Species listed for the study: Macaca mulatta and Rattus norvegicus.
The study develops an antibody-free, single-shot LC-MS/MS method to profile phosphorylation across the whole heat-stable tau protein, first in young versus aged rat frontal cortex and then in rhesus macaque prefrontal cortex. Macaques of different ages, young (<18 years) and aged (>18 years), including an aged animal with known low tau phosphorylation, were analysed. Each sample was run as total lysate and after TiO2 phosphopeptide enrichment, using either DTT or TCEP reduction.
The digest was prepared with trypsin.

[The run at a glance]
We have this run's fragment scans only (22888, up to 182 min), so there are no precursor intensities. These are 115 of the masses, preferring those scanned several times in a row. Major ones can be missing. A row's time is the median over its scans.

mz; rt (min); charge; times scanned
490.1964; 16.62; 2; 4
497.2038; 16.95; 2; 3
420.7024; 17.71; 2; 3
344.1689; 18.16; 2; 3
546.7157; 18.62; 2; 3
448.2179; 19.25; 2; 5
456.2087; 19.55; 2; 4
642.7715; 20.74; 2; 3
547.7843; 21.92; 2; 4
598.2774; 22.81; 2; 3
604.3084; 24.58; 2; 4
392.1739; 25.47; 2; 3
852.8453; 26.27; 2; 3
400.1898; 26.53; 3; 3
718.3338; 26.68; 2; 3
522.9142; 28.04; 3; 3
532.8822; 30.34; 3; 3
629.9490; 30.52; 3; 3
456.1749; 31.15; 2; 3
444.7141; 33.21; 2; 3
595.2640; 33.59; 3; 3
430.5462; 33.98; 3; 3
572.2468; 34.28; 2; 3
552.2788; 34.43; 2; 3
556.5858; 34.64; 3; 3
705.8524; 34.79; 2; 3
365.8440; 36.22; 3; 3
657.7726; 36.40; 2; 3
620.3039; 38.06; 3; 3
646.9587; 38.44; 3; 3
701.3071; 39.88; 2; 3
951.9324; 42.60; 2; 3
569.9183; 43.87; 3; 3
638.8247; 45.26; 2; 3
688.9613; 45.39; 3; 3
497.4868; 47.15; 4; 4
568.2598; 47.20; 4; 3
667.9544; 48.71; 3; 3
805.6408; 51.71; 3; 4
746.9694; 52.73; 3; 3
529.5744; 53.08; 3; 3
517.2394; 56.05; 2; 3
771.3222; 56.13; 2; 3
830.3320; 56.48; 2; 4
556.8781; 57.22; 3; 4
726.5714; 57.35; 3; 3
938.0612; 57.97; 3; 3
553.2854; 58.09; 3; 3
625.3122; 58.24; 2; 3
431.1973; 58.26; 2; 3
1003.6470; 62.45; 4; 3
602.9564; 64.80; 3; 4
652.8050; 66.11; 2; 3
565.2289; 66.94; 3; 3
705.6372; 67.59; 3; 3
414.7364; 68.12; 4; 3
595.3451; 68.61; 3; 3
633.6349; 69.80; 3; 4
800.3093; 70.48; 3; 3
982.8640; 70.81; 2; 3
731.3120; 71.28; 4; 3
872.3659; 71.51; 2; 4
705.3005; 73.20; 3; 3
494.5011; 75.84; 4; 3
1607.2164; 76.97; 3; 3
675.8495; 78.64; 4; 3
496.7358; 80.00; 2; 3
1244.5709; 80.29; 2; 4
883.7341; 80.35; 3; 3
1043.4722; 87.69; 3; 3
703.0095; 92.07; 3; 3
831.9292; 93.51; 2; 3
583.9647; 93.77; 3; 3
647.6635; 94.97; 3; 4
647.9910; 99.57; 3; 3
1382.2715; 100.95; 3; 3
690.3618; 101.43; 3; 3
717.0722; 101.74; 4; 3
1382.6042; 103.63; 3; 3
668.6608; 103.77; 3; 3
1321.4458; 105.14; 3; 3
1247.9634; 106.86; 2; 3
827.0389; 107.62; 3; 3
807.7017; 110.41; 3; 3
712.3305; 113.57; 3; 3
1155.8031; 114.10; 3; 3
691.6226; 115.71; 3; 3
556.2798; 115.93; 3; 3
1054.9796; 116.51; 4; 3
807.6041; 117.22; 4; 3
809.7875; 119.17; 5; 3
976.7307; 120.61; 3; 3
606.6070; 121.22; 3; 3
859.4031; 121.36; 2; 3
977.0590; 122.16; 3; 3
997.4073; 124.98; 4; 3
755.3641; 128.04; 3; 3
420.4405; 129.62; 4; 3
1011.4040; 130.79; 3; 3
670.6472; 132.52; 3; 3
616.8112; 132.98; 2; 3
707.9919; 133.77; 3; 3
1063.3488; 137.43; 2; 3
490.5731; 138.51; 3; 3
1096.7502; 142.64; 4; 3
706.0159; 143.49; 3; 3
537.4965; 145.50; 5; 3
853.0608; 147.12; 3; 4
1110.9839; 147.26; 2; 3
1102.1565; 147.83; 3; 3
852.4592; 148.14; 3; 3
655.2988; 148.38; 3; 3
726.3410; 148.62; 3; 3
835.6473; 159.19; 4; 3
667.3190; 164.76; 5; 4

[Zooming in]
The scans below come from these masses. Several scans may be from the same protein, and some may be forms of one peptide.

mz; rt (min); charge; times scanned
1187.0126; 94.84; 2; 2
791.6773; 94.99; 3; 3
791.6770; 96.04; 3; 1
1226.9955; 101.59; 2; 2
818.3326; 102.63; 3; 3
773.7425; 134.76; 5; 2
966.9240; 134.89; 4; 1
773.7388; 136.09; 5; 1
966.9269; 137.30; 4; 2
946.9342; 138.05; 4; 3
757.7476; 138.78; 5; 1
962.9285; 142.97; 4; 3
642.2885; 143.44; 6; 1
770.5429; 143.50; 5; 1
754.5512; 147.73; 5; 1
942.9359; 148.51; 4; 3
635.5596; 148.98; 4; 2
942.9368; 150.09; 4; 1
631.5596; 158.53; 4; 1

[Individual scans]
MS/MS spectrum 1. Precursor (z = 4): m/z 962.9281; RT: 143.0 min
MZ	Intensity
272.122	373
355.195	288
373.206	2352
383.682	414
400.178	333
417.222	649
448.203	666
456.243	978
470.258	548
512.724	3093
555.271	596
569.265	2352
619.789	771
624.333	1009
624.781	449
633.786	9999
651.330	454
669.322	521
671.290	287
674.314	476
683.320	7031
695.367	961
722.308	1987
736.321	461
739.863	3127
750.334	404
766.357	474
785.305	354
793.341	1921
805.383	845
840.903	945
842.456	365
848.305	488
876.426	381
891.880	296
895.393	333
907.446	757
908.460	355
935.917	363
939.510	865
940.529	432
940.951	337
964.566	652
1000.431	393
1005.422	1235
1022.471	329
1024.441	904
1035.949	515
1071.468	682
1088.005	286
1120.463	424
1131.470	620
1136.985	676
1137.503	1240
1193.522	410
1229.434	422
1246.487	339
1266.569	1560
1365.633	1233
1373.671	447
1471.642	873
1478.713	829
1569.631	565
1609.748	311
Peptide call: RPYPHDEELEVLMAAEAQAEPKDGS[+79.9663]PDAPAT[+79.9663]PEK
Reliability: near certain, 99%
Close rivals: none
From: Microtubule-associated protein 2 (Map2, P15146, Rattus norvegicus)
Peak labels: [(373.206, "y3"), (722.308, "y6"), (793.341, "y7"), (1005.422, "y9"), (1229.434, "y11"), (785.305, "y14^2+"), (1120.463, "y21^2+"), (417.222, "b3"), (651.330, "b5"), (766.357, "b6"), (383.682, "b6^2+"), (895.393, "b7"), (448.203, "b7^2+"), (1024.441, "b8"), (512.724, "b8^2+"), (569.265, "b9^2+"), (1266.569, "b10"), (633.786, "b10^2+"), (1365.633, "b11"), (683.320, "b11^2+"), (1478.713, "b12"), (739.863, "b12^2+"), (1609.748, "b13"), (805.383, "b13^2+"), (840.903, "b14^2+"), (876.426, "b15^2+"), (355.195, "y3-H2O"), (456.243, "y4-H3PO4"), (624.333, "y6-H3PO4"), (695.367, "y7-H3PO4"), (907.446, "y9-H3PO4"), (1131.470, "y11-H3PO4"), (1246.487, "y12-H3PO4"), (1471.642, "y14-H3PO4"), (736.321, "y14-H3PO4^2+"), (935.917, "y18-H3PO4^2+"), (1000.431, "y19-H3PO4^2+"), (1035.949, "y20-H3PO4^2+"), (1071.468, "y21-H3PO4^2+"), (1136.985, "y22-H3PO4^2+"), (1193.522, "y23-H3PO4^2+"), (624.781, "b10-H2O^2+"), (674.314, "b11-H2O^2+"), (272.122, "int. AAE"), (400.178, "int. AEAQ")]

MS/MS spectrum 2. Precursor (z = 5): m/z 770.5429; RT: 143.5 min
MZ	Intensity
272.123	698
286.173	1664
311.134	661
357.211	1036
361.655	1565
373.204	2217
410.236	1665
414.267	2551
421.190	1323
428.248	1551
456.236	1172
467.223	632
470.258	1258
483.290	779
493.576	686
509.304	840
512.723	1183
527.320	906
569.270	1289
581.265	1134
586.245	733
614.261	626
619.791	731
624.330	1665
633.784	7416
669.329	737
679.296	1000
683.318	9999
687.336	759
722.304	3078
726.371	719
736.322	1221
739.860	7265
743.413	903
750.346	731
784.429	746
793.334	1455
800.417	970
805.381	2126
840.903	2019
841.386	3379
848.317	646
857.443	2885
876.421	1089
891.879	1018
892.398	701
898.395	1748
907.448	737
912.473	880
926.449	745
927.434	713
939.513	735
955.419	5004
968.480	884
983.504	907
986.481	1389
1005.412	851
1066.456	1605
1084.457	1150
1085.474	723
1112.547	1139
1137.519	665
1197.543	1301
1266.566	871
Same neutral mass as scan 1, at another charge. Shared peaks include that scan's b12^2+, b13^2+, b14^2+, b15^2+, y3, y6, y7 and y9.
Peptide call: RPYPHDEELEVLMAAEAQAEPKDGS[+79.9663]PDAPAT[+79.9663]PEK
Reliability: very likely, 90%
Close rivals: none
From: Microtubule-associated protein 2 (Map2, P15146, Rattus norvegicus)
Peak labels: [(373.204, "y3"), (722.304, "y6"), (361.655, "y6^2+"), (793.334, "y7"), (1005.412, "y9"), (512.723, "b8^2+"), (1137.519, "b9"), (569.270, "b9^2+"), (1266.566, "b10"), (633.784, "b10^2+"), (683.318, "b11^2+"), (739.860, "b12^2+"), (493.576, "b12^3+"), (805.381, "b13^2+"), (840.903, "b14^2+"), (876.421, "b15^2+"), (456.236, "y4-H3PO4"), (624.330, "y6-H3PO4"), (907.448, "y9-H3PO4"), (736.322, "y14-H3PO4^2+"), (272.123, "int. AAE")]

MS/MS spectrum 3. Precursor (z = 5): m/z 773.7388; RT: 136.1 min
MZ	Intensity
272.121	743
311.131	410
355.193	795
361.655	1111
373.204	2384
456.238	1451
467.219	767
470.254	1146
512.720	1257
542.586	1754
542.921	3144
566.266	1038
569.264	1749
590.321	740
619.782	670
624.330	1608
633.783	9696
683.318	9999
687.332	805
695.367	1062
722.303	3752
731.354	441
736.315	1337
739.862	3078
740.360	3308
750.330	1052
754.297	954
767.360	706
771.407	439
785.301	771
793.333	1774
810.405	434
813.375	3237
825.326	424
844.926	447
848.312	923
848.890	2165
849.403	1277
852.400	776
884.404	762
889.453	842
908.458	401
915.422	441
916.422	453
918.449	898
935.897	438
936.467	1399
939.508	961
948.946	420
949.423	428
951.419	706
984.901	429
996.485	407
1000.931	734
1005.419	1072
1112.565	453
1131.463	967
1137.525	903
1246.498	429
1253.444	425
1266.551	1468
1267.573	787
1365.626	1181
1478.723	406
Compared with scan 1, the neutral mass is about 15.97 Da heavier. Recurring here: scan 1's b11^2+, b12, b12^2+, y3, y6, y7, y9 and y14^2+. Shifted by that mass, divided by the ion's charge: that scan's b13^2+ to 813.375, b14^2+ to 848.890, b15^2+ to 884.404.
Peptide call: RPYPHDEELEVLM[+15.9949]AAEAQAEPKDGS[+79.9663]PDAPAT[+79.9663]PEK
Reliability: near certain, 99%
Close rivals: none
From: Microtubule-associated protein 2 (Map2, P15146, Rattus norvegicus)
Peak labels: [(373.204, "y3"), (722.303, "y6"), (361.655, "y6^2+"), (793.333, "y7"), (1005.419, "y9"), (785.301, "y14^2+"), (984.901, "y18^2+"), (512.720, "b8^2+"), (1137.525, "b9"), (569.264, "b9^2+"), (1266.551, "b10"), (633.783, "b10^2+"), (1365.626, "b11"), (683.318, "b11^2+"), (1478.723, "b12"), (739.862, "b12^2+"), (813.375, "b13^2+"), (542.586, "b13^3+"), (848.890, "b14^2+"), (566.266, "b14^3+"), (884.404, "b15^2+"), (355.193, "y3-H2O"), (456.238, "y4-H3PO4"), (624.330, "y6-H3PO4"), (695.367, "y7-H3PO4"), (1131.463, "y11-H3PO4"), (1246.498, "y12-H3PO4"), (736.315, "y14-H3PO4^2+"), (935.897, "y18-H3PO4^2+"), (731.354, "b12-NH3^2+"), (272.121, "int. AAE"), (542.921, "b13^3+ iso1"), (740.360, "b12^2+ iso1")]

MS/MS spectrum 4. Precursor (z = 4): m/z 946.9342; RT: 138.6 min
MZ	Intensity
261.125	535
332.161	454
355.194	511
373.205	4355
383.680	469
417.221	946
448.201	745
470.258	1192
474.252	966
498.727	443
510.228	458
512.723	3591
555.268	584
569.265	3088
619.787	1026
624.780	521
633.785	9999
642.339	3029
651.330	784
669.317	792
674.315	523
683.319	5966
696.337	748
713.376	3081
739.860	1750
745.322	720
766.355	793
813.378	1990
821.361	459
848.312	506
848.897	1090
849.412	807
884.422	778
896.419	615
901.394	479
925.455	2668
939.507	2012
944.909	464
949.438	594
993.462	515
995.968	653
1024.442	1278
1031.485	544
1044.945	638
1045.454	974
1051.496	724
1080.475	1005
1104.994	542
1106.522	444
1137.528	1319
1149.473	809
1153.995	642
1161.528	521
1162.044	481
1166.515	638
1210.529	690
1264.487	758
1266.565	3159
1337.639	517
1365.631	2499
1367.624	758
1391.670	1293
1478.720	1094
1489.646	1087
Compared with scan 3, the neutral mass is about 79.95 Da lighter. The peaks in common include that scan's b11, b11^2+, b12, b12^2+, b13^2+, b14^2+, b15^2+ and y3. Moved by the same mass, divided by the ion's charge: that scan's y6 to 642.339, y7 to 713.376, y9 to 925.455, y14^2+ to 745.322, y18^2+ to 944.909.
Peptide call: RPYPHDEELEVLM[+15.9949]AAEAQAEPKDGS[+79.9663]PDAPATPEK
Reliability: near certain, 99%
Close rivals: none
From: Microtubule-associated protein 2 (Map2, P15146, Rattus norvegicus)
Peak labels: [(373.205, "y3"), (474.252, "y4"), (642.339, "y6"), (713.376, "y7"), (925.455, "y9"), (1149.473, "y11"), (1264.487, "y12"), (1489.646, "y14"), (745.322, "y14^2+"), (944.909, "y18^2+"), (1044.945, "y20^2+"), (1080.475, "y21^2+"), (1153.995, "y22^2+"), (1210.529, "y23^2+"), (1045.454, "y29^3+"), (417.221, "b3"), (651.330, "b5"), (766.355, "b6"), (383.680, "b6^2+"), (448.201, "b7^2+"), (1024.442, "b8"), (512.723, "b8^2+"), (1137.528, "b9"), (569.265, "b9^2+"), (1266.565, "b10"), (633.785, "b10^2+"), (1365.631, "b11"), (683.319, "b11^2+"), (1478.720, "b12"), (739.860, "b12^2+"), (813.378, "b13^2+"), (848.897, "b14^2+"), (884.422, "b15^2+"), (355.194, "y3-H2O"), (1051.496, "y11-H3PO4"), (1166.515, "y12-H3PO4"), (1391.670, "y14-H3PO4"), (696.337, "y14-H3PO4^2+"), (995.968, "y20-H3PO4^2+"), (1031.485, "y21-H3PO4^2+"), (1104.994, "y22-H3PO4^2+"), (624.780, "b10-H2O^2+"), (674.315, "b11-H2O^2+"), (1337.639, "a11"), (261.125, "int. LM[+15.9949]"), (332.161, "int. LM[+15.9949]A")]

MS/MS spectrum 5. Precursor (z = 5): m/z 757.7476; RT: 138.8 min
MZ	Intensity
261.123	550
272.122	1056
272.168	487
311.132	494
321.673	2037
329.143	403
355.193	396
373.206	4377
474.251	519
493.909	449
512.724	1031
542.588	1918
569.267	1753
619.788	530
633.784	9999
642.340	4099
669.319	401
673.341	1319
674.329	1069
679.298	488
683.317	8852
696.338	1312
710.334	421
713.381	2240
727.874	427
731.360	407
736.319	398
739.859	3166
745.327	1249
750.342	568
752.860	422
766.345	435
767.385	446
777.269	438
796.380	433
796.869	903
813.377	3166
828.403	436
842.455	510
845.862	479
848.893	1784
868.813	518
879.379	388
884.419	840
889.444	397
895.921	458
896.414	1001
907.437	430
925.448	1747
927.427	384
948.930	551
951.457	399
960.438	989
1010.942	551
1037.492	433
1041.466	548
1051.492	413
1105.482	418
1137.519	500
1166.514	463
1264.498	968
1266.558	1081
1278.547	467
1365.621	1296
The same neutral mass as scan 4, at another charge and at about the same time. Recurring here: scan 4's b15^2+, y3, y4, y6, y7, y9, y12 and y14^2+.
Peptide call: RPYPHDEELEVLM[+15.9949]AAEAQAEPKDGS[+79.9663]PDAPATPEK
Reliability: near certain, 99%
Close rivals: none
From: Microtubule-associated protein 2 (Map2, P15146, Rattus norvegicus)
Peak labels: [(373.206, "y3"), (474.251, "y4"), (642.340, "y6"), (321.673, "y6^2+"), (713.381, "y7"), (828.403, "y8"), (925.448, "y9"), (1264.498, "y12"), (745.327, "y14^2+"), (766.345, "b6"), (512.724, "b8^2+"), (1137.519, "b9"), (569.267, "b9^2+"), (1266.558, "b10"), (633.784, "b10^2+"), (1365.621, "b11"), (683.317, "b11^2+"), (739.859, "b12^2+"), (813.377, "b13^2+"), (542.588, "b13^3+"), (848.893, "b14^2+"), (884.419, "b15^2+"), (948.930, "b16^2+"), (355.193, "y3-H2O"), (907.437, "y9-H2O"), (1051.492, "y11-H3PO4"), (1166.514, "y12-H3PO4"), (696.338, "y14-H3PO4^2+"), (736.319, "y14-H2O^2+"), (796.380, "y16-H3PO4^2+"), (895.921, "y18-H3PO4^2+"), (960.438, "y19-H3PO4^2+"), (261.123, "int. PY"), (272.122, "int. AAE"), (311.132, "int. EAQ-H2O"), (329.143, "int. EAQ")]

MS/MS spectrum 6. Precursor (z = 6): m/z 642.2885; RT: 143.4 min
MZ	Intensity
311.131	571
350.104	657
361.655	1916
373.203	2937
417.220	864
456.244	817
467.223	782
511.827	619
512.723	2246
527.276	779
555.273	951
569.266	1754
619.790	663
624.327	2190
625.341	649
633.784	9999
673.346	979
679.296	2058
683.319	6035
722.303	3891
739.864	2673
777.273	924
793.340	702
Same neutral mass as scan 1, at another charge and at about the same time. The peaks in common include that scan's b8^2+, b9^2+, b10^2+, b11^2+, b12^2+, y3, y6 and y7.
Peptide call: RPYPHDEELEVLMAAEAQAEPKDGS[+79.9663]PDAPAT[+79.9663]PEK
Reliability: very likely, 90%
Close rivals: none
From: Microtubule-associated protein 2 (Map2, P15146, Rattus norvegicus)
Peak labels: [(373.203, "y3"), (722.303, "y6"), (361.655, "y6^2+"), (793.340, "y7"), (417.220, "b3"), (512.723, "b8^2+"), (569.266, "b9^2+"), (633.784, "b10^2+"), (683.319, "b11^2+"), (739.864, "b12^2+"), (456.244, "y4-H3PO4"), (527.276, "y5-H3PO4"), (624.327, "y6-H3PO4")]

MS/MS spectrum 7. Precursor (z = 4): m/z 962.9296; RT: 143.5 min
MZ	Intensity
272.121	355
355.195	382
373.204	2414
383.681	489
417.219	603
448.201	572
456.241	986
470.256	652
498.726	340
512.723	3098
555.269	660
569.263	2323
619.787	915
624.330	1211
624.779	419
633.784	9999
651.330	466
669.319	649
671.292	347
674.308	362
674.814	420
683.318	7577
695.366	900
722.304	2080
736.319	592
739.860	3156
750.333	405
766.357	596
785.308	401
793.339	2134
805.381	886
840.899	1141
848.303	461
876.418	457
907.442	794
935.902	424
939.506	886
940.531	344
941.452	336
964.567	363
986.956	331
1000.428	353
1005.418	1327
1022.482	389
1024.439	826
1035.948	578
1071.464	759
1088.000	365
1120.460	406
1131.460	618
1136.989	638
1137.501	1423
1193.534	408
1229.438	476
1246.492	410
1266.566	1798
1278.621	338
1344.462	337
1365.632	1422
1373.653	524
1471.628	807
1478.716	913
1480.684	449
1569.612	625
The same neutral mass as scan 6, in a different charge state and at about the same time. Recurring here: scan 6's b8^2+, b9^2+, b10^2+, b11^2+, b12^2+, y3, y6 and y7.
Peptide call: RPYPHDEELEVLMAAEAQAEPKDGS[+79.9663]PDAPAT[+79.9663]PEK
Reliability: near certain, 99%
Close rivals: none
From: Microtubule-associated protein 2 (Map2, P15146, Rattus norvegicus)
Peak labels: [(373.204, "y3"), (722.304, "y6"), (793.339, "y7"), (1005.418, "y9"), (1229.438, "y11"), (1344.462, "y12"), (1569.612, "y14"), (785.308, "y14^2+"), (1120.460, "y21^2+"), (417.219, "b3"), (651.330, "b5"), (766.357, "b6"), (383.681, "b6^2+"), (448.201, "b7^2+"), (1024.439, "b8"), (512.723, "b8^2+"), (569.263, "b9^2+"), (1266.566, "b10"), (633.784, "b10^2+"), (1365.632, "b11"), (683.318, "b11^2+"), (1478.716, "b12"), (739.860, "b12^2+"), (805.381, "b13^2+"), (840.899, "b14^2+"), (876.418, "b15^2+"), (355.195, "y3-H2O"), (456.241, "y4-H3PO4"), (624.330, "y6-H3PO4"), (695.366, "y7-H3PO4"), (907.442, "y9-H3PO4"), (1131.460, "y11-H3PO4"), (1246.492, "y12-H3PO4"), (1471.628, "y14-H3PO4"), (736.319, "y14-H3PO4^2+"), (935.902, "y18-H3PO4^2+"), (1000.428, "y19-H3PO4^2+"), (1035.948, "y20-H3PO4^2+"), (1071.464, "y21-H3PO4^2+"), (1136.989, "y22-H3PO4^2+"), (1193.534, "y23-H3PO4^2+"), (624.779, "b10-H2O^2+"), (674.308, "b11-H2O^2+"), (272.121, "int. AAE"), (674.814, "b11-H2O^2+ iso1")]

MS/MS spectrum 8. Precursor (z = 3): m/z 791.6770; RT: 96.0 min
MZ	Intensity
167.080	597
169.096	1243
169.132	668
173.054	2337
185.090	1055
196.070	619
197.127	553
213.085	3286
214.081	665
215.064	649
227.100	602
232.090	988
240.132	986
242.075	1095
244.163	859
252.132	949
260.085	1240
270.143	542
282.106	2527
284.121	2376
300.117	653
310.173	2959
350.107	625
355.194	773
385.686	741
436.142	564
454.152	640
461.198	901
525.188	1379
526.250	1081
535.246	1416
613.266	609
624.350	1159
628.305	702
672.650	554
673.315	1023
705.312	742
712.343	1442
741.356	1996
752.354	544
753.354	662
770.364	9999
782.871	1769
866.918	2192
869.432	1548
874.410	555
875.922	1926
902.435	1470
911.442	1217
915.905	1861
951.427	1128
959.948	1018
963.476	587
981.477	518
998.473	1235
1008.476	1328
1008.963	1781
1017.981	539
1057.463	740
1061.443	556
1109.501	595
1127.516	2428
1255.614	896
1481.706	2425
Peptide call: DGSPDAPAT[+79.9663]PEKEEVPFSEYK
Reliability: near certain, 99%
Close rivals: none
From: Microtubule-associated protein 2 (Map2, P15146, Rattus norvegicus)
Peak labels: [(310.173, "y2"), (526.250, "y4"), (673.315, "y5"), (770.364, "y6"), (385.686, "y6^2+"), (869.432, "y7"), (998.473, "y8"), (1127.516, "y9"), (1255.614, "y10"), (628.305, "y10^2+"), (1481.706, "y12"), (741.356, "y12^2+"), (915.905, "y15^2+"), (951.427, "y16^2+"), (1057.463, "y18^2+"), (705.312, "y18^3+"), (173.054, "b2"), (260.085, "b3"), (752.354, "y6-H2O"), (1109.501, "y9-H2O"), (782.871, "y13-H3PO4^2+"), (866.918, "y15-H3PO4^2+"), (902.435, "y16-H3PO4^2+"), (959.948, "y17-H3PO4^2+"), (1008.476, "y18-H3PO4^2+"), (242.075, "b3-H2O"), (454.152, "b5-H2O"), (525.188, "b6-H2O"), (232.090, "a3"), (167.080, "int. SP-H2O"), (169.096, "int. AP"), (169.132, "int. VP-CO"), (185.090, "int. SP"), (197.127, "int. VP"), (213.085, "int. PD"), (227.100, "int. PE"), (240.132, "int. APA"), (282.106, "int. SPD-H2O"), (284.121, "int. PDA"), (300.117, "int. SPD"), (350.107, "int. PAT[+79.9663]"), (355.194, "int. PEK"), (461.198, "int. PFSE"), (712.343, "int. PEKEEV")]

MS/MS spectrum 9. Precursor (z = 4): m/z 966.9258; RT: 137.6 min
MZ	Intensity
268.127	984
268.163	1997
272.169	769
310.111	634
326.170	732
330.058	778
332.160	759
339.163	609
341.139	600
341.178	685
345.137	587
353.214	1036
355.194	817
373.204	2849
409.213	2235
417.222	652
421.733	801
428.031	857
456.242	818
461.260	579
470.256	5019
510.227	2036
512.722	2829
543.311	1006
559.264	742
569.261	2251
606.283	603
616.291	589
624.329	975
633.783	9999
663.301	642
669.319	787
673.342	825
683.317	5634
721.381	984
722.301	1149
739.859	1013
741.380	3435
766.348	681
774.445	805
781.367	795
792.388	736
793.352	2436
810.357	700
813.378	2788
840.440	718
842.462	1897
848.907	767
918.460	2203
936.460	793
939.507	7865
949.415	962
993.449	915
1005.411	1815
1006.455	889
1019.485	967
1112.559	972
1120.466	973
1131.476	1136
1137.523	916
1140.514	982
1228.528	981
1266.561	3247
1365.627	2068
Same neutral mass as scan 3, in a different charge state. Shared peaks include scan 3's b11, b11^2+, b12^2+, b13^2+, b14^2+, y3, y6 and y9.
Peptide call: RPYPHDEELEVLM[+15.9949]AAEAQAEPKDGS[+79.9663]PDAPAT[+79.9663]PEK
Reliability: very likely, 90%
Close rivals: none
From: Microtubule-associated protein 2 (Map2, P15146, Rattus norvegicus)
Peak labels: [(373.204, "y3"), (722.301, "y6"), (793.352, "y7"), (1005.411, "y9"), (1120.466, "y21^2+"), (417.222, "b3"), (326.170, "b5^2+"), (766.348, "b6"), (512.722, "b8^2+"), (1137.523, "b9"), (569.261, "b9^2+"), (1266.561, "b10"), (633.783, "b10^2+"), (1365.627, "b11"), (683.317, "b11^2+"), (739.859, "b12^2+"), (813.378, "b13^2+"), (848.907, "b14^2+"), (355.194, "y3-H2O"), (456.242, "y4-H3PO4"), (624.329, "y6-H3PO4"), (1131.476, "y11-H3PO4"), (332.160, "int. LM[+15.9949]A"), (341.178, "int. PKD")]

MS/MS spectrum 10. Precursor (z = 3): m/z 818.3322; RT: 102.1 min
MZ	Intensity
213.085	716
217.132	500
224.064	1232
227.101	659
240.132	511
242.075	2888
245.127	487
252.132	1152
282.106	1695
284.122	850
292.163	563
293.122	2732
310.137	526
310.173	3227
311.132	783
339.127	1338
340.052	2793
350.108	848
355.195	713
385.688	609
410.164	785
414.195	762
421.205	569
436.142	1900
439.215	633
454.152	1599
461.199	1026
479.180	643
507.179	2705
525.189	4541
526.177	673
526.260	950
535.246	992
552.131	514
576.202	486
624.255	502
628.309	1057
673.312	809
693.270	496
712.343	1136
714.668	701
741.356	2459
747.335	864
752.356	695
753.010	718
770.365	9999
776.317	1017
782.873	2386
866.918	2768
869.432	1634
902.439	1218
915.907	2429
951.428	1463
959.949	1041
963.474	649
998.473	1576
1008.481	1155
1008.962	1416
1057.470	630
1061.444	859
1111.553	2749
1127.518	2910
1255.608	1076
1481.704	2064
Compared with scan 8, the neutral mass is about 79.97 Da heavier. Shared peaks include that scan's y9, y10, y10^2+, y12, y12^2+, y15^2+, y16^2+ and y18^2+. Moved by the same mass: that scan's b3 to 340.052.
Peptide call: DGS[+79.9663]PDAPAT[+79.9663]PEKEEVPFSEYK
Reliability: near certain, 99%
Close rivals: none
From: Microtubule-associated protein 2 (Map2, P15146, Rattus norvegicus)
Peak labels: [(310.173, "y2"), (439.215, "y3"), (673.312, "y5"), (770.365, "y6"), (385.688, "y6^2+"), (869.432, "y7"), (998.473, "y8"), (1127.518, "y9"), (1255.608, "y10"), (628.309, "y10^2+"), (1481.704, "y12"), (741.356, "y12^2+"), (915.907, "y15^2+"), (951.428, "y16^2+"), (1057.470, "y18^2+"), (340.052, "b3"), (552.131, "b5"), (292.163, "y2-H2O"), (421.205, "y3-H2O"), (752.356, "y6-H2O"), (782.873, "y13-H3PO4^2+"), (866.918, "y15-H3PO4^2+"), (902.439, "y16-H3PO4^2+"), (959.949, "y17-H3PO4^2+"), (1008.481, "y18-H3PO4^2+"), (242.075, "b3-H3PO4"), (339.127, "b4-H3PO4"), (454.152, "b5-H3PO4"), (525.189, "b6-H3PO4"), (693.270, "b8-H3PO4"), (213.085, "int. PD"), (217.132, "int. PF-CO"), (227.101, "int. PE"), (240.132, "int. APA"), (245.127, "int. PF"), (284.122, "int. PDA"), (350.108, "int. PAT[+79.9663]"), (355.195, "int. PEK"), (461.199, "int. PFSE"), (576.202, "int. PAT[+79.9663]PE"), (712.343, "int. PEKEEV")]

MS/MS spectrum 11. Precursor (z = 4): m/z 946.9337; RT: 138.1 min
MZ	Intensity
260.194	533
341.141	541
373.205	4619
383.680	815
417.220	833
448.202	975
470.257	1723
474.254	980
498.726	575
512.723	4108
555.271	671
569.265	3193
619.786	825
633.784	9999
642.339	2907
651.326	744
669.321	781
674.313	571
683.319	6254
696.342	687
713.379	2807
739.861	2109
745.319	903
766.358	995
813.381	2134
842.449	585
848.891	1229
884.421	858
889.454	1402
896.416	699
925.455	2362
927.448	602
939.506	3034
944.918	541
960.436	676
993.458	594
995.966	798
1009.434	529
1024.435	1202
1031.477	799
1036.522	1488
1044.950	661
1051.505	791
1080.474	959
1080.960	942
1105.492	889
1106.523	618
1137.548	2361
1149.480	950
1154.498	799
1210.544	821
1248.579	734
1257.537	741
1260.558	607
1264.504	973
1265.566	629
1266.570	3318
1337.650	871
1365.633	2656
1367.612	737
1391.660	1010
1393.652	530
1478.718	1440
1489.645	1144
Same precursor as scan 4. Shared peaks include that scan's y11, y12, y14, y14^2+, y18^2+, y20^2+, y21^2+ and y23^2+.
Peptide call: RPYPHDEELEVLM[+15.9949]AAEAQAEPKDGS[+79.9663]PDAPATPEK
Reliability: near certain, 99%
Close rivals: none
From: Microtubule-associated protein 2 (Map2, P15146, Rattus norvegicus)
Peak labels: [(373.205, "y3"), (474.254, "y4"), (642.339, "y6"), (713.379, "y7"), (925.455, "y9"), (1149.480, "y11"), (1264.504, "y12"), (1489.645, "y14"), (745.319, "y14^2+"), (944.918, "y18^2+"), (1009.434, "y19^2+"), (1044.950, "y20^2+"), (1080.474, "y21^2+"), (1210.544, "y23^2+"), (417.220, "b3"), (651.326, "b5"), (766.358, "b6"), (383.680, "b6^2+"), (448.202, "b7^2+"), (1024.435, "b8"), (512.723, "b8^2+"), (569.265, "b9^2+"), (1266.570, "b10"), (633.784, "b10^2+"), (1365.633, "b11"), (683.319, "b11^2+"), (1478.718, "b12"), (739.861, "b12^2+"), (813.381, "b13^2+"), (848.891, "b14^2+"), (884.421, "b15^2+"), (1051.505, "y11-H3PO4"), (1391.660, "y14-H3PO4"), (696.342, "y14-H3PO4^2+"), (960.436, "y19-H3PO4^2+"), (995.966, "y20-H3PO4^2+"), (1031.477, "y21-H3PO4^2+"), (674.313, "b11-H2O^2+")]

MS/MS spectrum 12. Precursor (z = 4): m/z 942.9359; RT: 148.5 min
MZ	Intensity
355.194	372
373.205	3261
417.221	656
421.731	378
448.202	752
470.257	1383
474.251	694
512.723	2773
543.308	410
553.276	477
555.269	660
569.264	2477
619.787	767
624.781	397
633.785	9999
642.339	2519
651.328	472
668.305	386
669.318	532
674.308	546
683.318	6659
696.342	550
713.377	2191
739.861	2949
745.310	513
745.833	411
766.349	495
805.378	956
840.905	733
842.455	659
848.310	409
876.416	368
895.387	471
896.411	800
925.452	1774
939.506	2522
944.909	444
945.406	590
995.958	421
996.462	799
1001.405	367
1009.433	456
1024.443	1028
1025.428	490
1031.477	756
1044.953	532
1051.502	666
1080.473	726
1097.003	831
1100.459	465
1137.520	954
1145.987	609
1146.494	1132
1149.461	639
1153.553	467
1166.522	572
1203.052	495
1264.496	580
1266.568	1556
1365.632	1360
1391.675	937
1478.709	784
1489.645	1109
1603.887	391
Against scan 2, the neutral mass is about 79.96 Da lighter. Shared peaks include that scan's b10, b10^2+, b11^2+, b12^2+, b13^2+, b14^2+, b15^2+ and y3. Moved by the same mass: scan 2's y6 to 642.339, y7 to 713.377, y9 to 925.452.
Peptide call: RPYPHDEELEVLMAAEAQAEPKDGS[+79.9663]PDAPATPEK
Reliability: near certain, 99%
Close rivals: none
From: Microtubule-associated protein 2 (Map2, P15146, Rattus norvegicus)
Peak labels: [(373.205, "y3"), (474.251, "y4"), (642.339, "y6"), (713.377, "y7"), (925.452, "y9"), (1149.461, "y11"), (1264.496, "y12"), (1489.645, "y14"), (944.909, "y18^2+"), (1009.433, "y19^2+"), (1044.953, "y20^2+"), (1080.473, "y21^2+"), (1145.987, "y22^2+"), (417.221, "b3"), (651.328, "b5"), (766.349, "b6"), (448.202, "b7^2+"), (1024.443, "b8"), (512.723, "b8^2+"), (1137.520, "b9"), (569.264, "b9^2+"), (1266.568, "b10"), (633.785, "b10^2+"), (1365.632, "b11"), (683.318, "b11^2+"), (1478.709, "b12"), (739.861, "b12^2+"), (805.378, "b13^2+"), (840.905, "b14^2+"), (876.416, "b15^2+"), (355.194, "y3-H2O"), (1051.502, "y11-H3PO4"), (1166.522, "y12-H3PO4"), (1391.675, "y14-H3PO4"), (696.342, "y14-H3PO4^2+"), (995.958, "y20-H3PO4^2+"), (1097.003, "y22-H3PO4^2+"), (624.781, "b10-H2O^2+"), (674.308, "b11-H2O^2+"), (1031.477, "b18-H2O^2+"), (945.406, "y18^2+ iso1"), (996.462, "y20-H3PO4^2+ iso1"), (1146.494, "y22^2+ iso1")]

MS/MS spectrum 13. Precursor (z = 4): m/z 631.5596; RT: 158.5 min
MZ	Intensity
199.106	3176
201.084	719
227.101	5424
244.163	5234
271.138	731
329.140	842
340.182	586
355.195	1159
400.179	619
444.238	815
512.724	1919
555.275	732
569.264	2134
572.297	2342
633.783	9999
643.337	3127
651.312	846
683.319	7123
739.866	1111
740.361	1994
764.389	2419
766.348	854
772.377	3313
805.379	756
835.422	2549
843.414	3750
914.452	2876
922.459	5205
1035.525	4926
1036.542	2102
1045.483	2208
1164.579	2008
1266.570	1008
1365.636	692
Relative to scan 12, the neutral mass is about 1245.51 Da lighter. Shared peaks include that scan's b8^2+, b9^2+, b10, b10^2+, b11, b11^2+, b12^2+ and b13^2+.
Peptide call: RPYPHDEELEVLMAAEAQAEPK
Reliability: near certain, 99%
Close rivals: none
From: Microtubule-associated protein 2 (Map2, P15146, Rattus norvegicus)
Peak labels: [(244.163, "y2"), (444.238, "y4"), (572.297, "y5"), (643.337, "y6"), (772.377, "y7"), (843.414, "y8"), (914.452, "y9"), (1045.483, "y10"), (766.348, "b6"), (512.724, "b8^2+"), (569.264, "b9^2+"), (1266.570, "b10"), (633.783, "b10^2+"), (1365.636, "b11"), (683.319, "b11^2+"), (739.866, "b12^2+"), (805.379, "b13^2+"), (651.312, "b17^3+"), (355.195, "y3-H2O"), (555.275, "y5-NH3"), (199.106, "int. EP-CO"), (201.084, "int. AE"), (227.101, "int. EP"), (271.138, "int. AQA"), (329.140, "int. EAQ"), (400.179, "int. AEAQ"), (740.361, "b12^2+ iso1")]

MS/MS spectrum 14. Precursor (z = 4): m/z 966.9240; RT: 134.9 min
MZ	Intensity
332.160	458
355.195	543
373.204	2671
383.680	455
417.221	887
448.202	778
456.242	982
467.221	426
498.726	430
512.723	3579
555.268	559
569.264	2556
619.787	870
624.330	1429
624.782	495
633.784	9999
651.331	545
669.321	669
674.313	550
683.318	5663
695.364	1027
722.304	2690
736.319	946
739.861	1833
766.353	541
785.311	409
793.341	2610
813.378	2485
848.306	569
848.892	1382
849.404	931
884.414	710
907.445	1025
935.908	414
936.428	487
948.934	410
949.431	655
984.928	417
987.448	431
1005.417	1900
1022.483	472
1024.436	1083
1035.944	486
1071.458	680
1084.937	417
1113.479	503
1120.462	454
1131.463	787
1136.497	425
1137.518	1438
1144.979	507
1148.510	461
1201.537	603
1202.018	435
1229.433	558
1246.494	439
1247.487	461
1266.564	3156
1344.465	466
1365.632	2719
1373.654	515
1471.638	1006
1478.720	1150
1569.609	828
The same precursor as scan 9, but 3 min earlier. The peaks in common include scan 9's b12^2+, b13^2+, b14^2+, y3, y6, y7, y9 and y21^2+.
Peptide call: RPYPHDEELEVLM[+15.9949]AAEAQAEPKDGS[+79.9663]PDAPAT[+79.9663]PEK
Reliability: near certain, 99%
Close rivals: none
From: Microtubule-associated protein 2 (Map2, P15146, Rattus norvegicus)
Peak labels: [(373.204, "y3"), (722.304, "y6"), (793.341, "y7"), (1005.417, "y9"), (1229.433, "y11"), (1344.465, "y12"), (1569.609, "y14"), (785.311, "y14^2+"), (1084.937, "y20^2+"), (1120.462, "y21^2+"), (417.221, "b3"), (651.331, "b5"), (766.353, "b6"), (383.680, "b6^2+"), (448.202, "b7^2+"), (1024.436, "b8"), (512.723, "b8^2+"), (1137.518, "b9"), (569.264, "b9^2+"), (1266.564, "b10"), (633.784, "b10^2+"), (1365.632, "b11"), (683.318, "b11^2+"), (1478.720, "b12"), (739.861, "b12^2+"), (813.378, "b13^2+"), (848.892, "b14^2+"), (884.414, "b15^2+"), (948.934, "b16^2+"), (1148.510, "b20^2+"), (355.195, "y3-H2O"), (456.242, "y4-H3PO4"), (624.330, "y6-H3PO4"), (695.364, "y7-H3PO4"), (907.445, "y9-H3PO4"), (1131.463, "y11-H3PO4"), (1246.494, "y12-H3PO4"), (1471.638, "y14-H3PO4"), (736.319, "y14-H3PO4^2+"), (935.908, "y18-H3PO4^2+"), (1035.944, "y20-H3PO4^2+"), (1071.458, "y21-H3PO4^2+"), (1144.979, "y22-H3PO4^2+"), (624.782, "b10-H2O^2+"), (674.313, "b11-H2O^2+"), (332.160, "int. LM[+15.9949]A"), (949.431, "b16^2+ iso1"), (1247.487, "y12-H3PO4 iso1")]

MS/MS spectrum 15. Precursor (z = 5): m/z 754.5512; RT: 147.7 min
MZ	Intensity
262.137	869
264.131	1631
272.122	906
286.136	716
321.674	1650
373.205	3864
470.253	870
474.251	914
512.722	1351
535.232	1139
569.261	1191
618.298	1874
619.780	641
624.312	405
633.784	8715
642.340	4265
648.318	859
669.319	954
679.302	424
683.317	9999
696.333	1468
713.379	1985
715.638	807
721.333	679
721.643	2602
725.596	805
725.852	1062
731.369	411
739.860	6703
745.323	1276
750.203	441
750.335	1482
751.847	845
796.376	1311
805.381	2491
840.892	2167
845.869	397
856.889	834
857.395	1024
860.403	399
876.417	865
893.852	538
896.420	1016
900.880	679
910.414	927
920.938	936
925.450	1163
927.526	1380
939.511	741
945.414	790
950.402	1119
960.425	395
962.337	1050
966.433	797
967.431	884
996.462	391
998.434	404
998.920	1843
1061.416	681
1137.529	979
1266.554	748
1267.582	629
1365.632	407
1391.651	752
Same neutral mass as scan 12, at another charge. Recurring here: that scan's b13^2+, b14^2+, b15^2+, y3, y4, y6, y7 and y9.
Peptide call: RPYPHDEELEVLMAAEAQAEPKDGS[+79.9663]PDAPATPEK
Reliability: very likely, 90%
Close rivals: none
From: Microtubule-associated protein 2 (Map2, P15146, Rattus norvegicus)
Peak labels: [(373.205, "y3"), (474.251, "y4"), (642.340, "y6"), (321.674, "y6^2+"), (713.379, "y7"), (925.450, "y9"), (745.323, "y14^2+"), (512.722, "b8^2+"), (1137.529, "b9"), (569.261, "b9^2+"), (1266.554, "b10"), (633.784, "b10^2+"), (1365.632, "b11"), (683.317, "b11^2+"), (739.860, "b12^2+"), (805.381, "b13^2+"), (840.892, "b14^2+"), (876.417, "b15^2+"), (1391.651, "y14-H3PO4"), (696.333, "y14-H3PO4^2+"), (860.403, "y17-H3PO4^2+"), (900.880, "y17-NH3^2+"), (1267.582, "y25-H3PO4^2+"), (796.376, "b13-H2O^2+"), (272.122, "int. AAE")]

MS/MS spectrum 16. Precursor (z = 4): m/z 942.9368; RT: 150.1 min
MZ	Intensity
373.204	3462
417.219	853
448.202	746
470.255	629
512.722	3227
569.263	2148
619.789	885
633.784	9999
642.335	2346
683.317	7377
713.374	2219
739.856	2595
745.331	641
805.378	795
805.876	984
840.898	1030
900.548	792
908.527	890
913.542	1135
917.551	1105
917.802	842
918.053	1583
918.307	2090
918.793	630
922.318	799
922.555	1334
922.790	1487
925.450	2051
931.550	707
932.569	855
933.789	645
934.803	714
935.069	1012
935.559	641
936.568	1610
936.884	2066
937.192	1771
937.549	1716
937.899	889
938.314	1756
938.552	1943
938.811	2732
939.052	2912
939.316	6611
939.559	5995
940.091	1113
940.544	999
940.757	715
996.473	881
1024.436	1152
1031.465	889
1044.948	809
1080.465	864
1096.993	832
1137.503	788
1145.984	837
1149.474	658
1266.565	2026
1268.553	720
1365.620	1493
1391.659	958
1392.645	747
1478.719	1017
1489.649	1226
The same neutral mass as scan 15, at another charge, but 2 min later. Shared peaks include scan 15's b12^2+, b13^2+, b14^2+, y3, y6, y7, y9 and y14^2+.
Peptide call: RPYPHDEELEVLMAAEAQAEPKDGS[+79.9663]PDAPATPEK
Reliability: very likely, 90%
Close rivals: none
From: Microtubule-associated protein 2 (Map2, P15146, Rattus norvegicus)
Peak labels: [(373.204, "y3"), (642.335, "y6"), (713.374, "y7"), (925.450, "y9"), (1149.474, "y11"), (1489.649, "y14"), (745.331, "y14^2+"), (1044.948, "y20^2+"), (1080.465, "y21^2+"), (1145.984, "y22^2+"), (417.219, "b3"), (448.202, "b7^2+"), (1024.436, "b8"), (512.722, "b8^2+"), (569.263, "b9^2+"), (1266.565, "b10"), (633.784, "b10^2+"), (1365.620, "b11"), (683.317, "b11^2+"), (1478.719, "b12"), (739.856, "b12^2+"), (805.378, "b13^2+"), (840.898, "b14^2+"), (1391.659, "y14-H3PO4"), (1096.993, "y22-H3PO4^2+"), (805.876, "b13^2+ iso1")]

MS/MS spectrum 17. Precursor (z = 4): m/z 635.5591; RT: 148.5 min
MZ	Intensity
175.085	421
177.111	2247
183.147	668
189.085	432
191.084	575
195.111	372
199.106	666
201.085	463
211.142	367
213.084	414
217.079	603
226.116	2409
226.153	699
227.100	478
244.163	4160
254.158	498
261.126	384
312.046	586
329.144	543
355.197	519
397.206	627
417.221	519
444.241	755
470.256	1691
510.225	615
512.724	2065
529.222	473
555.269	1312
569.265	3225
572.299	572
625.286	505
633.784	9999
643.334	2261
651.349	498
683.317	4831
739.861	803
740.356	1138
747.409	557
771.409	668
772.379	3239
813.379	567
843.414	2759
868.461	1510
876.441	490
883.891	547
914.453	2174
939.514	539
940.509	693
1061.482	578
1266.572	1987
Compared with scan 13, this peptide measures about 16.00 Da heavier. Recurring here: that scan's b12^2+, y2, y4, y5, y6, y7, y8 and y9. Shifted by that mass, divided by the ion's charge: that scan's b13^2+ to 813.379, y10 to 1061.482.
Peptide call: RPYPHDEELEVLM[+15.9949]AAEAQAEPK
Reliability: near certain, 99%
Close rivals: none
From: Microtubule-associated protein 2 (Map2, P15146, Rattus norvegicus)
Peak labels: [(244.163, "y2"), (444.241, "y4"), (572.299, "y5"), (643.334, "y6"), (772.379, "y7"), (843.414, "y8"), (914.453, "y9"), (1061.482, "y10"), (254.158, "b2"), (417.221, "b3"), (512.724, "b8^2+"), (569.265, "b9^2+"), (1266.572, "b10"), (633.784, "b10^2+"), (683.317, "b11^2+"), (739.861, "b12^2+"), (813.379, "b13^2+"), (226.153, "y2-H2O"), (355.197, "y3-H2O"), (555.269, "y5-NH3"), (199.106, "int. EP-CO"), (201.085, "int. AE"), (227.100, "int. EP"), (261.126, "int. LM[+15.9949]"), (329.144, "int. EAQ")]

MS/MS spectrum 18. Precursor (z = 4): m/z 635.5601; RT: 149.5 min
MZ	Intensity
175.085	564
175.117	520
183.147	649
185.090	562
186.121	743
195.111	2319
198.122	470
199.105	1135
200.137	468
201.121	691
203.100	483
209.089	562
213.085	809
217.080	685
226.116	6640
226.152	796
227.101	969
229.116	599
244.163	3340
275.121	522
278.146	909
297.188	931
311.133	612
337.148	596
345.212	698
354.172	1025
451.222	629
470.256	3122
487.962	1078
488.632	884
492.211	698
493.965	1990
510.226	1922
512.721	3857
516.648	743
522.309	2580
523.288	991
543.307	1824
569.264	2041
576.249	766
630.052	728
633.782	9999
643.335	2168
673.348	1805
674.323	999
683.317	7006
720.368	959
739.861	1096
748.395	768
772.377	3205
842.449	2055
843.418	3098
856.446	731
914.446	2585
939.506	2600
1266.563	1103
Same precursor as scan 17. Recurring here: scan 17's b10^2+, b11^2+, b12^2+, y2, y6, y7, y8 and y9.
Peptide call: RPYPHDEELEVLM[+15.9949]AAEAQAEPK
Reliability: very likely, 90%
Close rivals: none
From: Microtubule-associated protein 2 (Map2, P15146, Rattus norvegicus)
Peak labels: [(244.163, "y2"), (643.335, "y6"), (772.377, "y7"), (843.418, "y8"), (914.446, "y9"), (512.721, "b8^2+"), (569.264, "b9^2+"), (1266.563, "b10"), (633.782, "b10^2+"), (683.317, "b11^2+"), (739.861, "b12^2+"), (226.152, "y2-H2O"), (199.105, "int. EP-CO"), (201.121, "int. EV-CO"), (209.089, "int. EP-H2O"), (227.101, "int. EP"), (229.116, "int. EV")]

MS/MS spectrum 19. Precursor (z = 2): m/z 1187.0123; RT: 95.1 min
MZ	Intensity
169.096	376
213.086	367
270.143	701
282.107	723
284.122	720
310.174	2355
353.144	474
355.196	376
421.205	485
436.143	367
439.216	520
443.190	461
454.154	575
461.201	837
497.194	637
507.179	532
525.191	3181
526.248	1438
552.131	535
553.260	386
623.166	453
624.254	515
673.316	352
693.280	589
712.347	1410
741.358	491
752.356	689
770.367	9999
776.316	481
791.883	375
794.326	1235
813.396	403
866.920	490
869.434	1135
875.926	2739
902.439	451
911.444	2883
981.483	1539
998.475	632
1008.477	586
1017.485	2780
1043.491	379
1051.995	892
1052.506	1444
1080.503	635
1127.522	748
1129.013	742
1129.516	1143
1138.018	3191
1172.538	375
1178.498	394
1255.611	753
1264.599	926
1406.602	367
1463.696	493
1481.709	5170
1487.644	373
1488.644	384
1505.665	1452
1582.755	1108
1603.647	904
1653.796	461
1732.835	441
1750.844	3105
The same neutral mass as scan 8, at another charge. A modification may sit on another residue here, which would move the fragments between the two sites. The peaks in common include that scan's y5, y6, y7, y8, y9, y10, y12 and y12^2+.
Peptide call: DGS[+79.9663]PDAPATPEKEEVPFSEYK
Reliability: near certain, 99%
Close rivals: none
From: Microtubule-associated protein 2 (Map2, P15146, Rattus norvegicus)
Peak labels: [(310.174, "y2"), (439.216, "y3"), (526.248, "y4"), (673.316, "y5"), (770.367, "y6"), (869.434, "y7"), (998.475, "y8"), (1127.522, "y9"), (1255.611, "y10"), (1481.709, "y12"), (741.358, "y12^2+"), (1582.755, "y13"), (791.883, "y13^2+"), (1653.796, "y14"), (1750.844, "y15"), (875.926, "y15^2+"), (911.444, "y16^2+"), (1017.485, "y18^2+"), (552.131, "b5"), (623.166, "b6"), (1603.647, "b15"), (421.205, "y3-H2O"), (752.356, "y6-H2O"), (1463.696, "y12-H2O"), (1732.835, "y15-H2O"), (866.920, "y15-H2O^2+"), (902.439, "y16-H2O^2+"), (1008.477, "y18-H2O^2+"), (1051.995, "y19-H3PO4^2+"), (1080.503, "y20-H3PO4^2+"), (454.154, "b5-H3PO4"), (525.191, "b6-H3PO4"), (693.280, "b8-H3PO4"), (794.326, "b9-H3PO4"), (1406.602, "b14-H3PO4"), (1505.665, "b15-H3PO4"), (1138.018, "prec-H3PO4^2+"), (1178.498, "prec-NH3^2+"), (169.096, "int. AP"), (213.086, "int. PD"), (270.143, "int. PAT"), (284.122, "int. PDA"), (355.196, "int. PEK"), (461.201, "int. PFSE"), (553.260, "int. PDAPAT"), (712.347, "int. PEKEEV"), (1052.506, "y19-H3PO4^2+ iso1")]

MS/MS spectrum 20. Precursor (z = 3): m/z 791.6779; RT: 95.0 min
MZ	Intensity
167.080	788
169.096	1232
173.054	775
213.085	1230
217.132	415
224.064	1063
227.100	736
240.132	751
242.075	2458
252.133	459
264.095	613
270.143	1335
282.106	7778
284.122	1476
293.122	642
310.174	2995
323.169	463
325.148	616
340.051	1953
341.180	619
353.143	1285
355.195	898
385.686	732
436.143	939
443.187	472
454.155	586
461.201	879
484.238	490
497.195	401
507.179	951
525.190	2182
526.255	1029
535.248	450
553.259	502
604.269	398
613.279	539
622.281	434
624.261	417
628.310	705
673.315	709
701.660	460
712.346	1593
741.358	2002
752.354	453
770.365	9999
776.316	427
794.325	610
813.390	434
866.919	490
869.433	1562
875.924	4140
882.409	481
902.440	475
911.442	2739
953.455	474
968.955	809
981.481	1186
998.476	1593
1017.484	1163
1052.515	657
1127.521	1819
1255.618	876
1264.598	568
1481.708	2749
Same neutral mass as scan 19, in a different charge state and at about the same time. Shared peaks include that scan's y8, y9, y10, y12, y12^2+, y15^2+, y16^2+ and y18^2+.
Peptide call: DGS[+79.9663]PDAPATPEKEEVPFSEYK
Reliability: near certain, 99%
Close rivals: none
From: Microtubule-associated protein 2 (Map2, P15146, Rattus norvegicus)
Peak labels: [(310.174, "y2"), (673.315, "y5"), (770.365, "y6"), (385.686, "y6^2+"), (869.433, "y7"), (998.476, "y8"), (1127.521, "y9"), (1255.618, "y10"), (628.310, "y10^2+"), (1481.708, "y12"), (741.358, "y12^2+"), (875.924, "y15^2+"), (911.442, "y16^2+"), (968.955, "y17^2+"), (1017.484, "y18^2+"), (173.054, "b2"), (340.051, "b3"), (752.354, "y6-H2O"), (866.919, "y15-H2O^2+"), (902.440, "y16-H2O^2+"), (242.075, "b3-H3PO4"), (454.155, "b5-H3PO4"), (525.190, "b6-H3PO4"), (794.325, "b9-H3PO4"), (169.096, "int. AP"), (213.085, "int. PD"), (227.100, "int. PE"), (240.132, "int. APA"), (252.133, "int. PAT-H2O"), (270.143, "int. PAT"), (284.122, "int. PDA"), (341.180, "int. APAT"), (355.195, "int. PEK"), (461.201, "int. PFSE"), (484.238, "int. PEKE"), (553.259, "int. PDAPAT"), (613.279, "int. PEKEE"), (624.261, "int. PFSEY"), (712.346, "int. PEKEEV")]

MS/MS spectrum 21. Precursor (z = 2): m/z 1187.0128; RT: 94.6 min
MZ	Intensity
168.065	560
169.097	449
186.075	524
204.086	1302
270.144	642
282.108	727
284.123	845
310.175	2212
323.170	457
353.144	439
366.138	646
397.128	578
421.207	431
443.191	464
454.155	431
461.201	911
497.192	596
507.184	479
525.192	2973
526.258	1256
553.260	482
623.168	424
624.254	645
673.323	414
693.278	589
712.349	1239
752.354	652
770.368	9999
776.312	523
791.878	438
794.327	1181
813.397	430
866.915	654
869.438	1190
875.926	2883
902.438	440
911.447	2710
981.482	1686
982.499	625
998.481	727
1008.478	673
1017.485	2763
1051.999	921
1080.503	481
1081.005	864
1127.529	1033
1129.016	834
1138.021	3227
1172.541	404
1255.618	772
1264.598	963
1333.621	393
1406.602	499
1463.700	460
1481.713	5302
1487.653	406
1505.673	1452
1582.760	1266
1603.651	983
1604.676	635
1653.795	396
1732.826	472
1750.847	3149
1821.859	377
Same neutral mass as scan 20, in a different charge state and at about the same time. The peaks in common include scan 20's y7, y8, y9, y10, y12, y15^2+, y16^2+ and y18^2+.
Peptide call: DGS[+79.9663]PDAPATPEKEEVPFSEYK
Reliability: near certain, 99%
Close rivals: none
From: Microtubule-associated protein 2 (Map2, P15146, Rattus norvegicus)
Peak labels: [(310.175, "y2"), (673.323, "y5"), (770.368, "y6"), (869.438, "y7"), (998.481, "y8"), (1127.529, "y9"), (1255.618, "y10"), (1481.713, "y12"), (1582.760, "y13"), (791.878, "y13^2+"), (1653.795, "y14"), (1750.847, "y15"), (875.926, "y15^2+"), (911.447, "y16^2+"), (1017.485, "y18^2+"), (623.168, "b6"), (1603.651, "b15"), (421.207, "y3-H2O"), (752.354, "y6-H2O"), (1463.700, "y12-H2O"), (1732.826, "y15-H2O"), (866.915, "y15-H2O^2+"), (902.438, "y16-H2O^2+"), (1008.478, "y18-H2O^2+"), (1051.999, "y19-H3PO4^2+"), (1080.503, "y20-H3PO4^2+"), (454.155, "b5-H3PO4"), (525.192, "b6-H3PO4"), (693.278, "b8-H3PO4"), (794.327, "b9-H3PO4"), (1406.602, "b14-H3PO4"), (1505.673, "b15-H3PO4"), (1138.021, "prec-H3PO4^2+"), (169.097, "int. AP"), (270.144, "int. PAT"), (284.123, "int. PDA"), (461.201, "int. PFSE"), (553.260, "int. PDAPAT"), (712.349, "int. PEKEEV"), (1081.005, "y20-H3PO4^2+ iso1")]

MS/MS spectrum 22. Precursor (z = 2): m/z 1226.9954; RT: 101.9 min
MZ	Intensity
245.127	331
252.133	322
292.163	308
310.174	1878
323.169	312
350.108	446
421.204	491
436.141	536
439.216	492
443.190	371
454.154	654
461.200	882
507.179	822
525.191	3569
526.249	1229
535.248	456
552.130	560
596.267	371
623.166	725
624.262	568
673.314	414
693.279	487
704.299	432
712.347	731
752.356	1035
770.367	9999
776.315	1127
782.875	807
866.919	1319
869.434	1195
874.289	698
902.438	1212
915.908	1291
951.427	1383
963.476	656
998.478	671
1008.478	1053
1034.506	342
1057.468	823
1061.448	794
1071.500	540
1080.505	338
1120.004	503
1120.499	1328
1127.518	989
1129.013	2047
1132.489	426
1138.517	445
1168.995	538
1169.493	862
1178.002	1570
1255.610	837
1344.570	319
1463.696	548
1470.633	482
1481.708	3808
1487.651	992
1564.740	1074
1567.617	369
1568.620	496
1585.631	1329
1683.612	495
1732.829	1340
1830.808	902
Same neutral mass as scan 10, in a different charge state and at about the same time. The peaks in common include scan 10's y7, y8, y9, y10, y12, y15^2+, y16^2+ and y18^2+.
Peptide call: DGS[+79.9663]PDAPAT[+79.9663]PEKEEVPFSEYK
Reliability: near certain, 99%
Close rivals: none
From: Microtubule-associated protein 2 (Map2, P15146, Rattus norvegicus)
Peak labels: [(310.174, "y2"), (439.216, "y3"), (526.249, "y4"), (673.314, "y5"), (770.367, "y6"), (869.434, "y7"), (998.478, "y8"), (1127.518, "y9"), (1255.610, "y10"), (1481.708, "y12"), (1830.808, "y15"), (915.908, "y15^2+"), (951.427, "y16^2+"), (1057.468, "y18^2+"), (552.130, "b5"), (623.166, "b6"), (1683.612, "b15"), (292.163, "y2-H2O"), (421.204, "y3-H2O"), (752.356, "y6-H2O"), (1463.696, "y12-H2O"), (1564.740, "y13-H3PO4"), (782.875, "y13-H3PO4^2+"), (1732.829, "y15-H3PO4"), (866.919, "y15-H3PO4^2+"), (902.438, "y16-H3PO4^2+"), (1008.478, "y18-H3PO4^2+"), (454.154, "b5-H3PO4"), (525.191, "b6-H3PO4"), (693.279, "b8-H3PO4"), (874.289, "b9-H3PO4"), (1585.631, "b15-H3PO4"), (1178.002, "prec-H3PO4^2+"), (245.127, "int. PF"), (350.108, "int. PAT[+79.9663]"), (461.200, "int. PFSE"), (624.262, "int. PFSEY"), (704.299, "int. PAT[+79.9663]PEK"), (712.347, "int. PEKEEV")]

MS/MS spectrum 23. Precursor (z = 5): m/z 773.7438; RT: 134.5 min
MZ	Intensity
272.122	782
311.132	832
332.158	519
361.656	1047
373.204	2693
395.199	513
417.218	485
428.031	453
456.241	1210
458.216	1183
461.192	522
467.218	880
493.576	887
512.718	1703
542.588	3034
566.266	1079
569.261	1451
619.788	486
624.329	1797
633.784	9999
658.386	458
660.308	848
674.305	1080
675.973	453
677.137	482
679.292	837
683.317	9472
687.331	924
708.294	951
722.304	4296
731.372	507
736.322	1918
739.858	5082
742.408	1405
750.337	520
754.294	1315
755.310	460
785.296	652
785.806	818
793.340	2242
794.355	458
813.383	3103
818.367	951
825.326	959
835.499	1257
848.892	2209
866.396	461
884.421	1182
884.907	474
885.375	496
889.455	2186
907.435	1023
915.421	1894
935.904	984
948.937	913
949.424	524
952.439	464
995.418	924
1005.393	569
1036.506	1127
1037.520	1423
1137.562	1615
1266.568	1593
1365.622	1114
Same neutral mass as scan 9, at another charge, but 3 min earlier. The peaks in common include scan 9's b11, b11^2+, b12^2+, b13^2+, b14^2+, y3, y6 and y7.
Peptide call: RPYPHDEELEVLM[+15.9949]AAEAQAEPKDGS[+79.9663]PDAPAT[+79.9663]PEK
Reliability: very likely, 90%
Close rivals: none
From: Microtubule-associated protein 2 (Map2, P15146, Rattus norvegicus)
Peak labels: [(373.204, "y3"), (722.304, "y6"), (361.656, "y6^2+"), (793.340, "y7"), (785.296, "y14^2+"), (417.218, "b3"), (512.718, "b8^2+"), (569.261, "b9^2+"), (1266.568, "b10"), (633.784, "b10^2+"), (1365.622, "b11"), (683.317, "b11^2+"), (739.858, "b12^2+"), (493.576, "b12^3+"), (813.383, "b13^2+"), (542.588, "b13^3+"), (848.892, "b14^2+"), (566.266, "b14^3+"), (884.421, "b15^2+"), (948.937, "b16^2+"), (456.241, "y4-H3PO4"), (624.329, "y6-H3PO4"), (907.435, "y9-H3PO4"), (736.322, "y14-H3PO4^2+"), (935.904, "y18-H3PO4^2+"), (674.305, "b11-H2O^2+"), (272.122, "int. AAE"), (332.158, "int. LM[+15.9949]A")]

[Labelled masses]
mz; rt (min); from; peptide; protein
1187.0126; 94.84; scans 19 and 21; DGS[+79.9663]PDAPATPEKEEVPFSEYK; Map2
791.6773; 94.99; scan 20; DGS[+79.9663]PDAPATPEKEEVPFSEYK; Map2
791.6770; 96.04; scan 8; DGSPDAPAT[+79.9663]PEKEEVPFSEYK; Map2
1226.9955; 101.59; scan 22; DGS[+79.9663]PDAPAT[+79.9663]PEKEEVPFSEYK; Map2
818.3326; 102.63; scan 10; DGS[+79.9663]PDAPAT[+79.9663]PEKEEVPFSEYK; Map2
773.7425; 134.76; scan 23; RPYPHDEELEVLM[+15.9949]AAEAQAEPKDGS[+79.9663]PDAPAT[+79.9663]PEK; Map2
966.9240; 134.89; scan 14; RPYPHDEELEVLM[+15.9949]AAEAQAEPKDGS[+79.9663]PDAPAT[+79.9663]PEK; Map2
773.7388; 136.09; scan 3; RPYPHDEELEVLM[+15.9949]AAEAQAEPKDGS[+79.9663]PDAPAT[+79.9663]PEK; Map2
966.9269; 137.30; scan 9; RPYPHDEELEVLM[+15.9949]AAEAQAEPKDGS[+79.9663]PDAPAT[+79.9663]PEK; Map2
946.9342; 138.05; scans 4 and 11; RPYPHDEELEVLM[+15.9949]AAEAQAEPKDGS[+79.9663]PDAPATPEK; Map2
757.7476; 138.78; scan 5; RPYPHDEELEVLM[+15.9949]AAEAQAEPKDGS[+79.9663]PDAPATPEK; Map2
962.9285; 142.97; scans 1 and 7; RPYPHDEELEVLMAAEAQAEPKDGS[+79.9663]PDAPAT[+79.9663]PEK; Map2
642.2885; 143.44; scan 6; RPYPHDEELEVLMAAEAQAEPKDGS[+79.9663]PDAPAT[+79.9663]PEK; Map2
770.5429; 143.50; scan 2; RPYPHDEELEVLMAAEAQAEPKDGS[+79.9663]PDAPAT[+79.9663]PEK; Map2
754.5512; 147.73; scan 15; RPYPHDEELEVLMAAEAQAEPKDGS[+79.9663]PDAPATPEK; Map2
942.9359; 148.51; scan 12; RPYPHDEELEVLMAAEAQAEPKDGS[+79.9663]PDAPATPEK; Map2
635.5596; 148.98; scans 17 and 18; RPYPHDEELEVLM[+15.9949]AAEAQAEPK; Map2
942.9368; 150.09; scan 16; RPYPHDEELEVLMAAEAQAEPKDGS[+79.9663]PDAPATPEK; Map2
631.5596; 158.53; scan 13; RPYPHDEELEVLMAAEAQAEPK; Map2

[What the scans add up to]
- Scans 1, 2, 3, 4, 5, 6, 7, 8, 9, 10, 11, 12, 13, 14, 15, 16, 17, 18, 19, 20, 21, 22 and 23: 3 peptides of Microtubule-associated protein 2 (Map2, P15146, Rattus norvegicus). These scans cover residues 1329-1371 of its 1861 residues.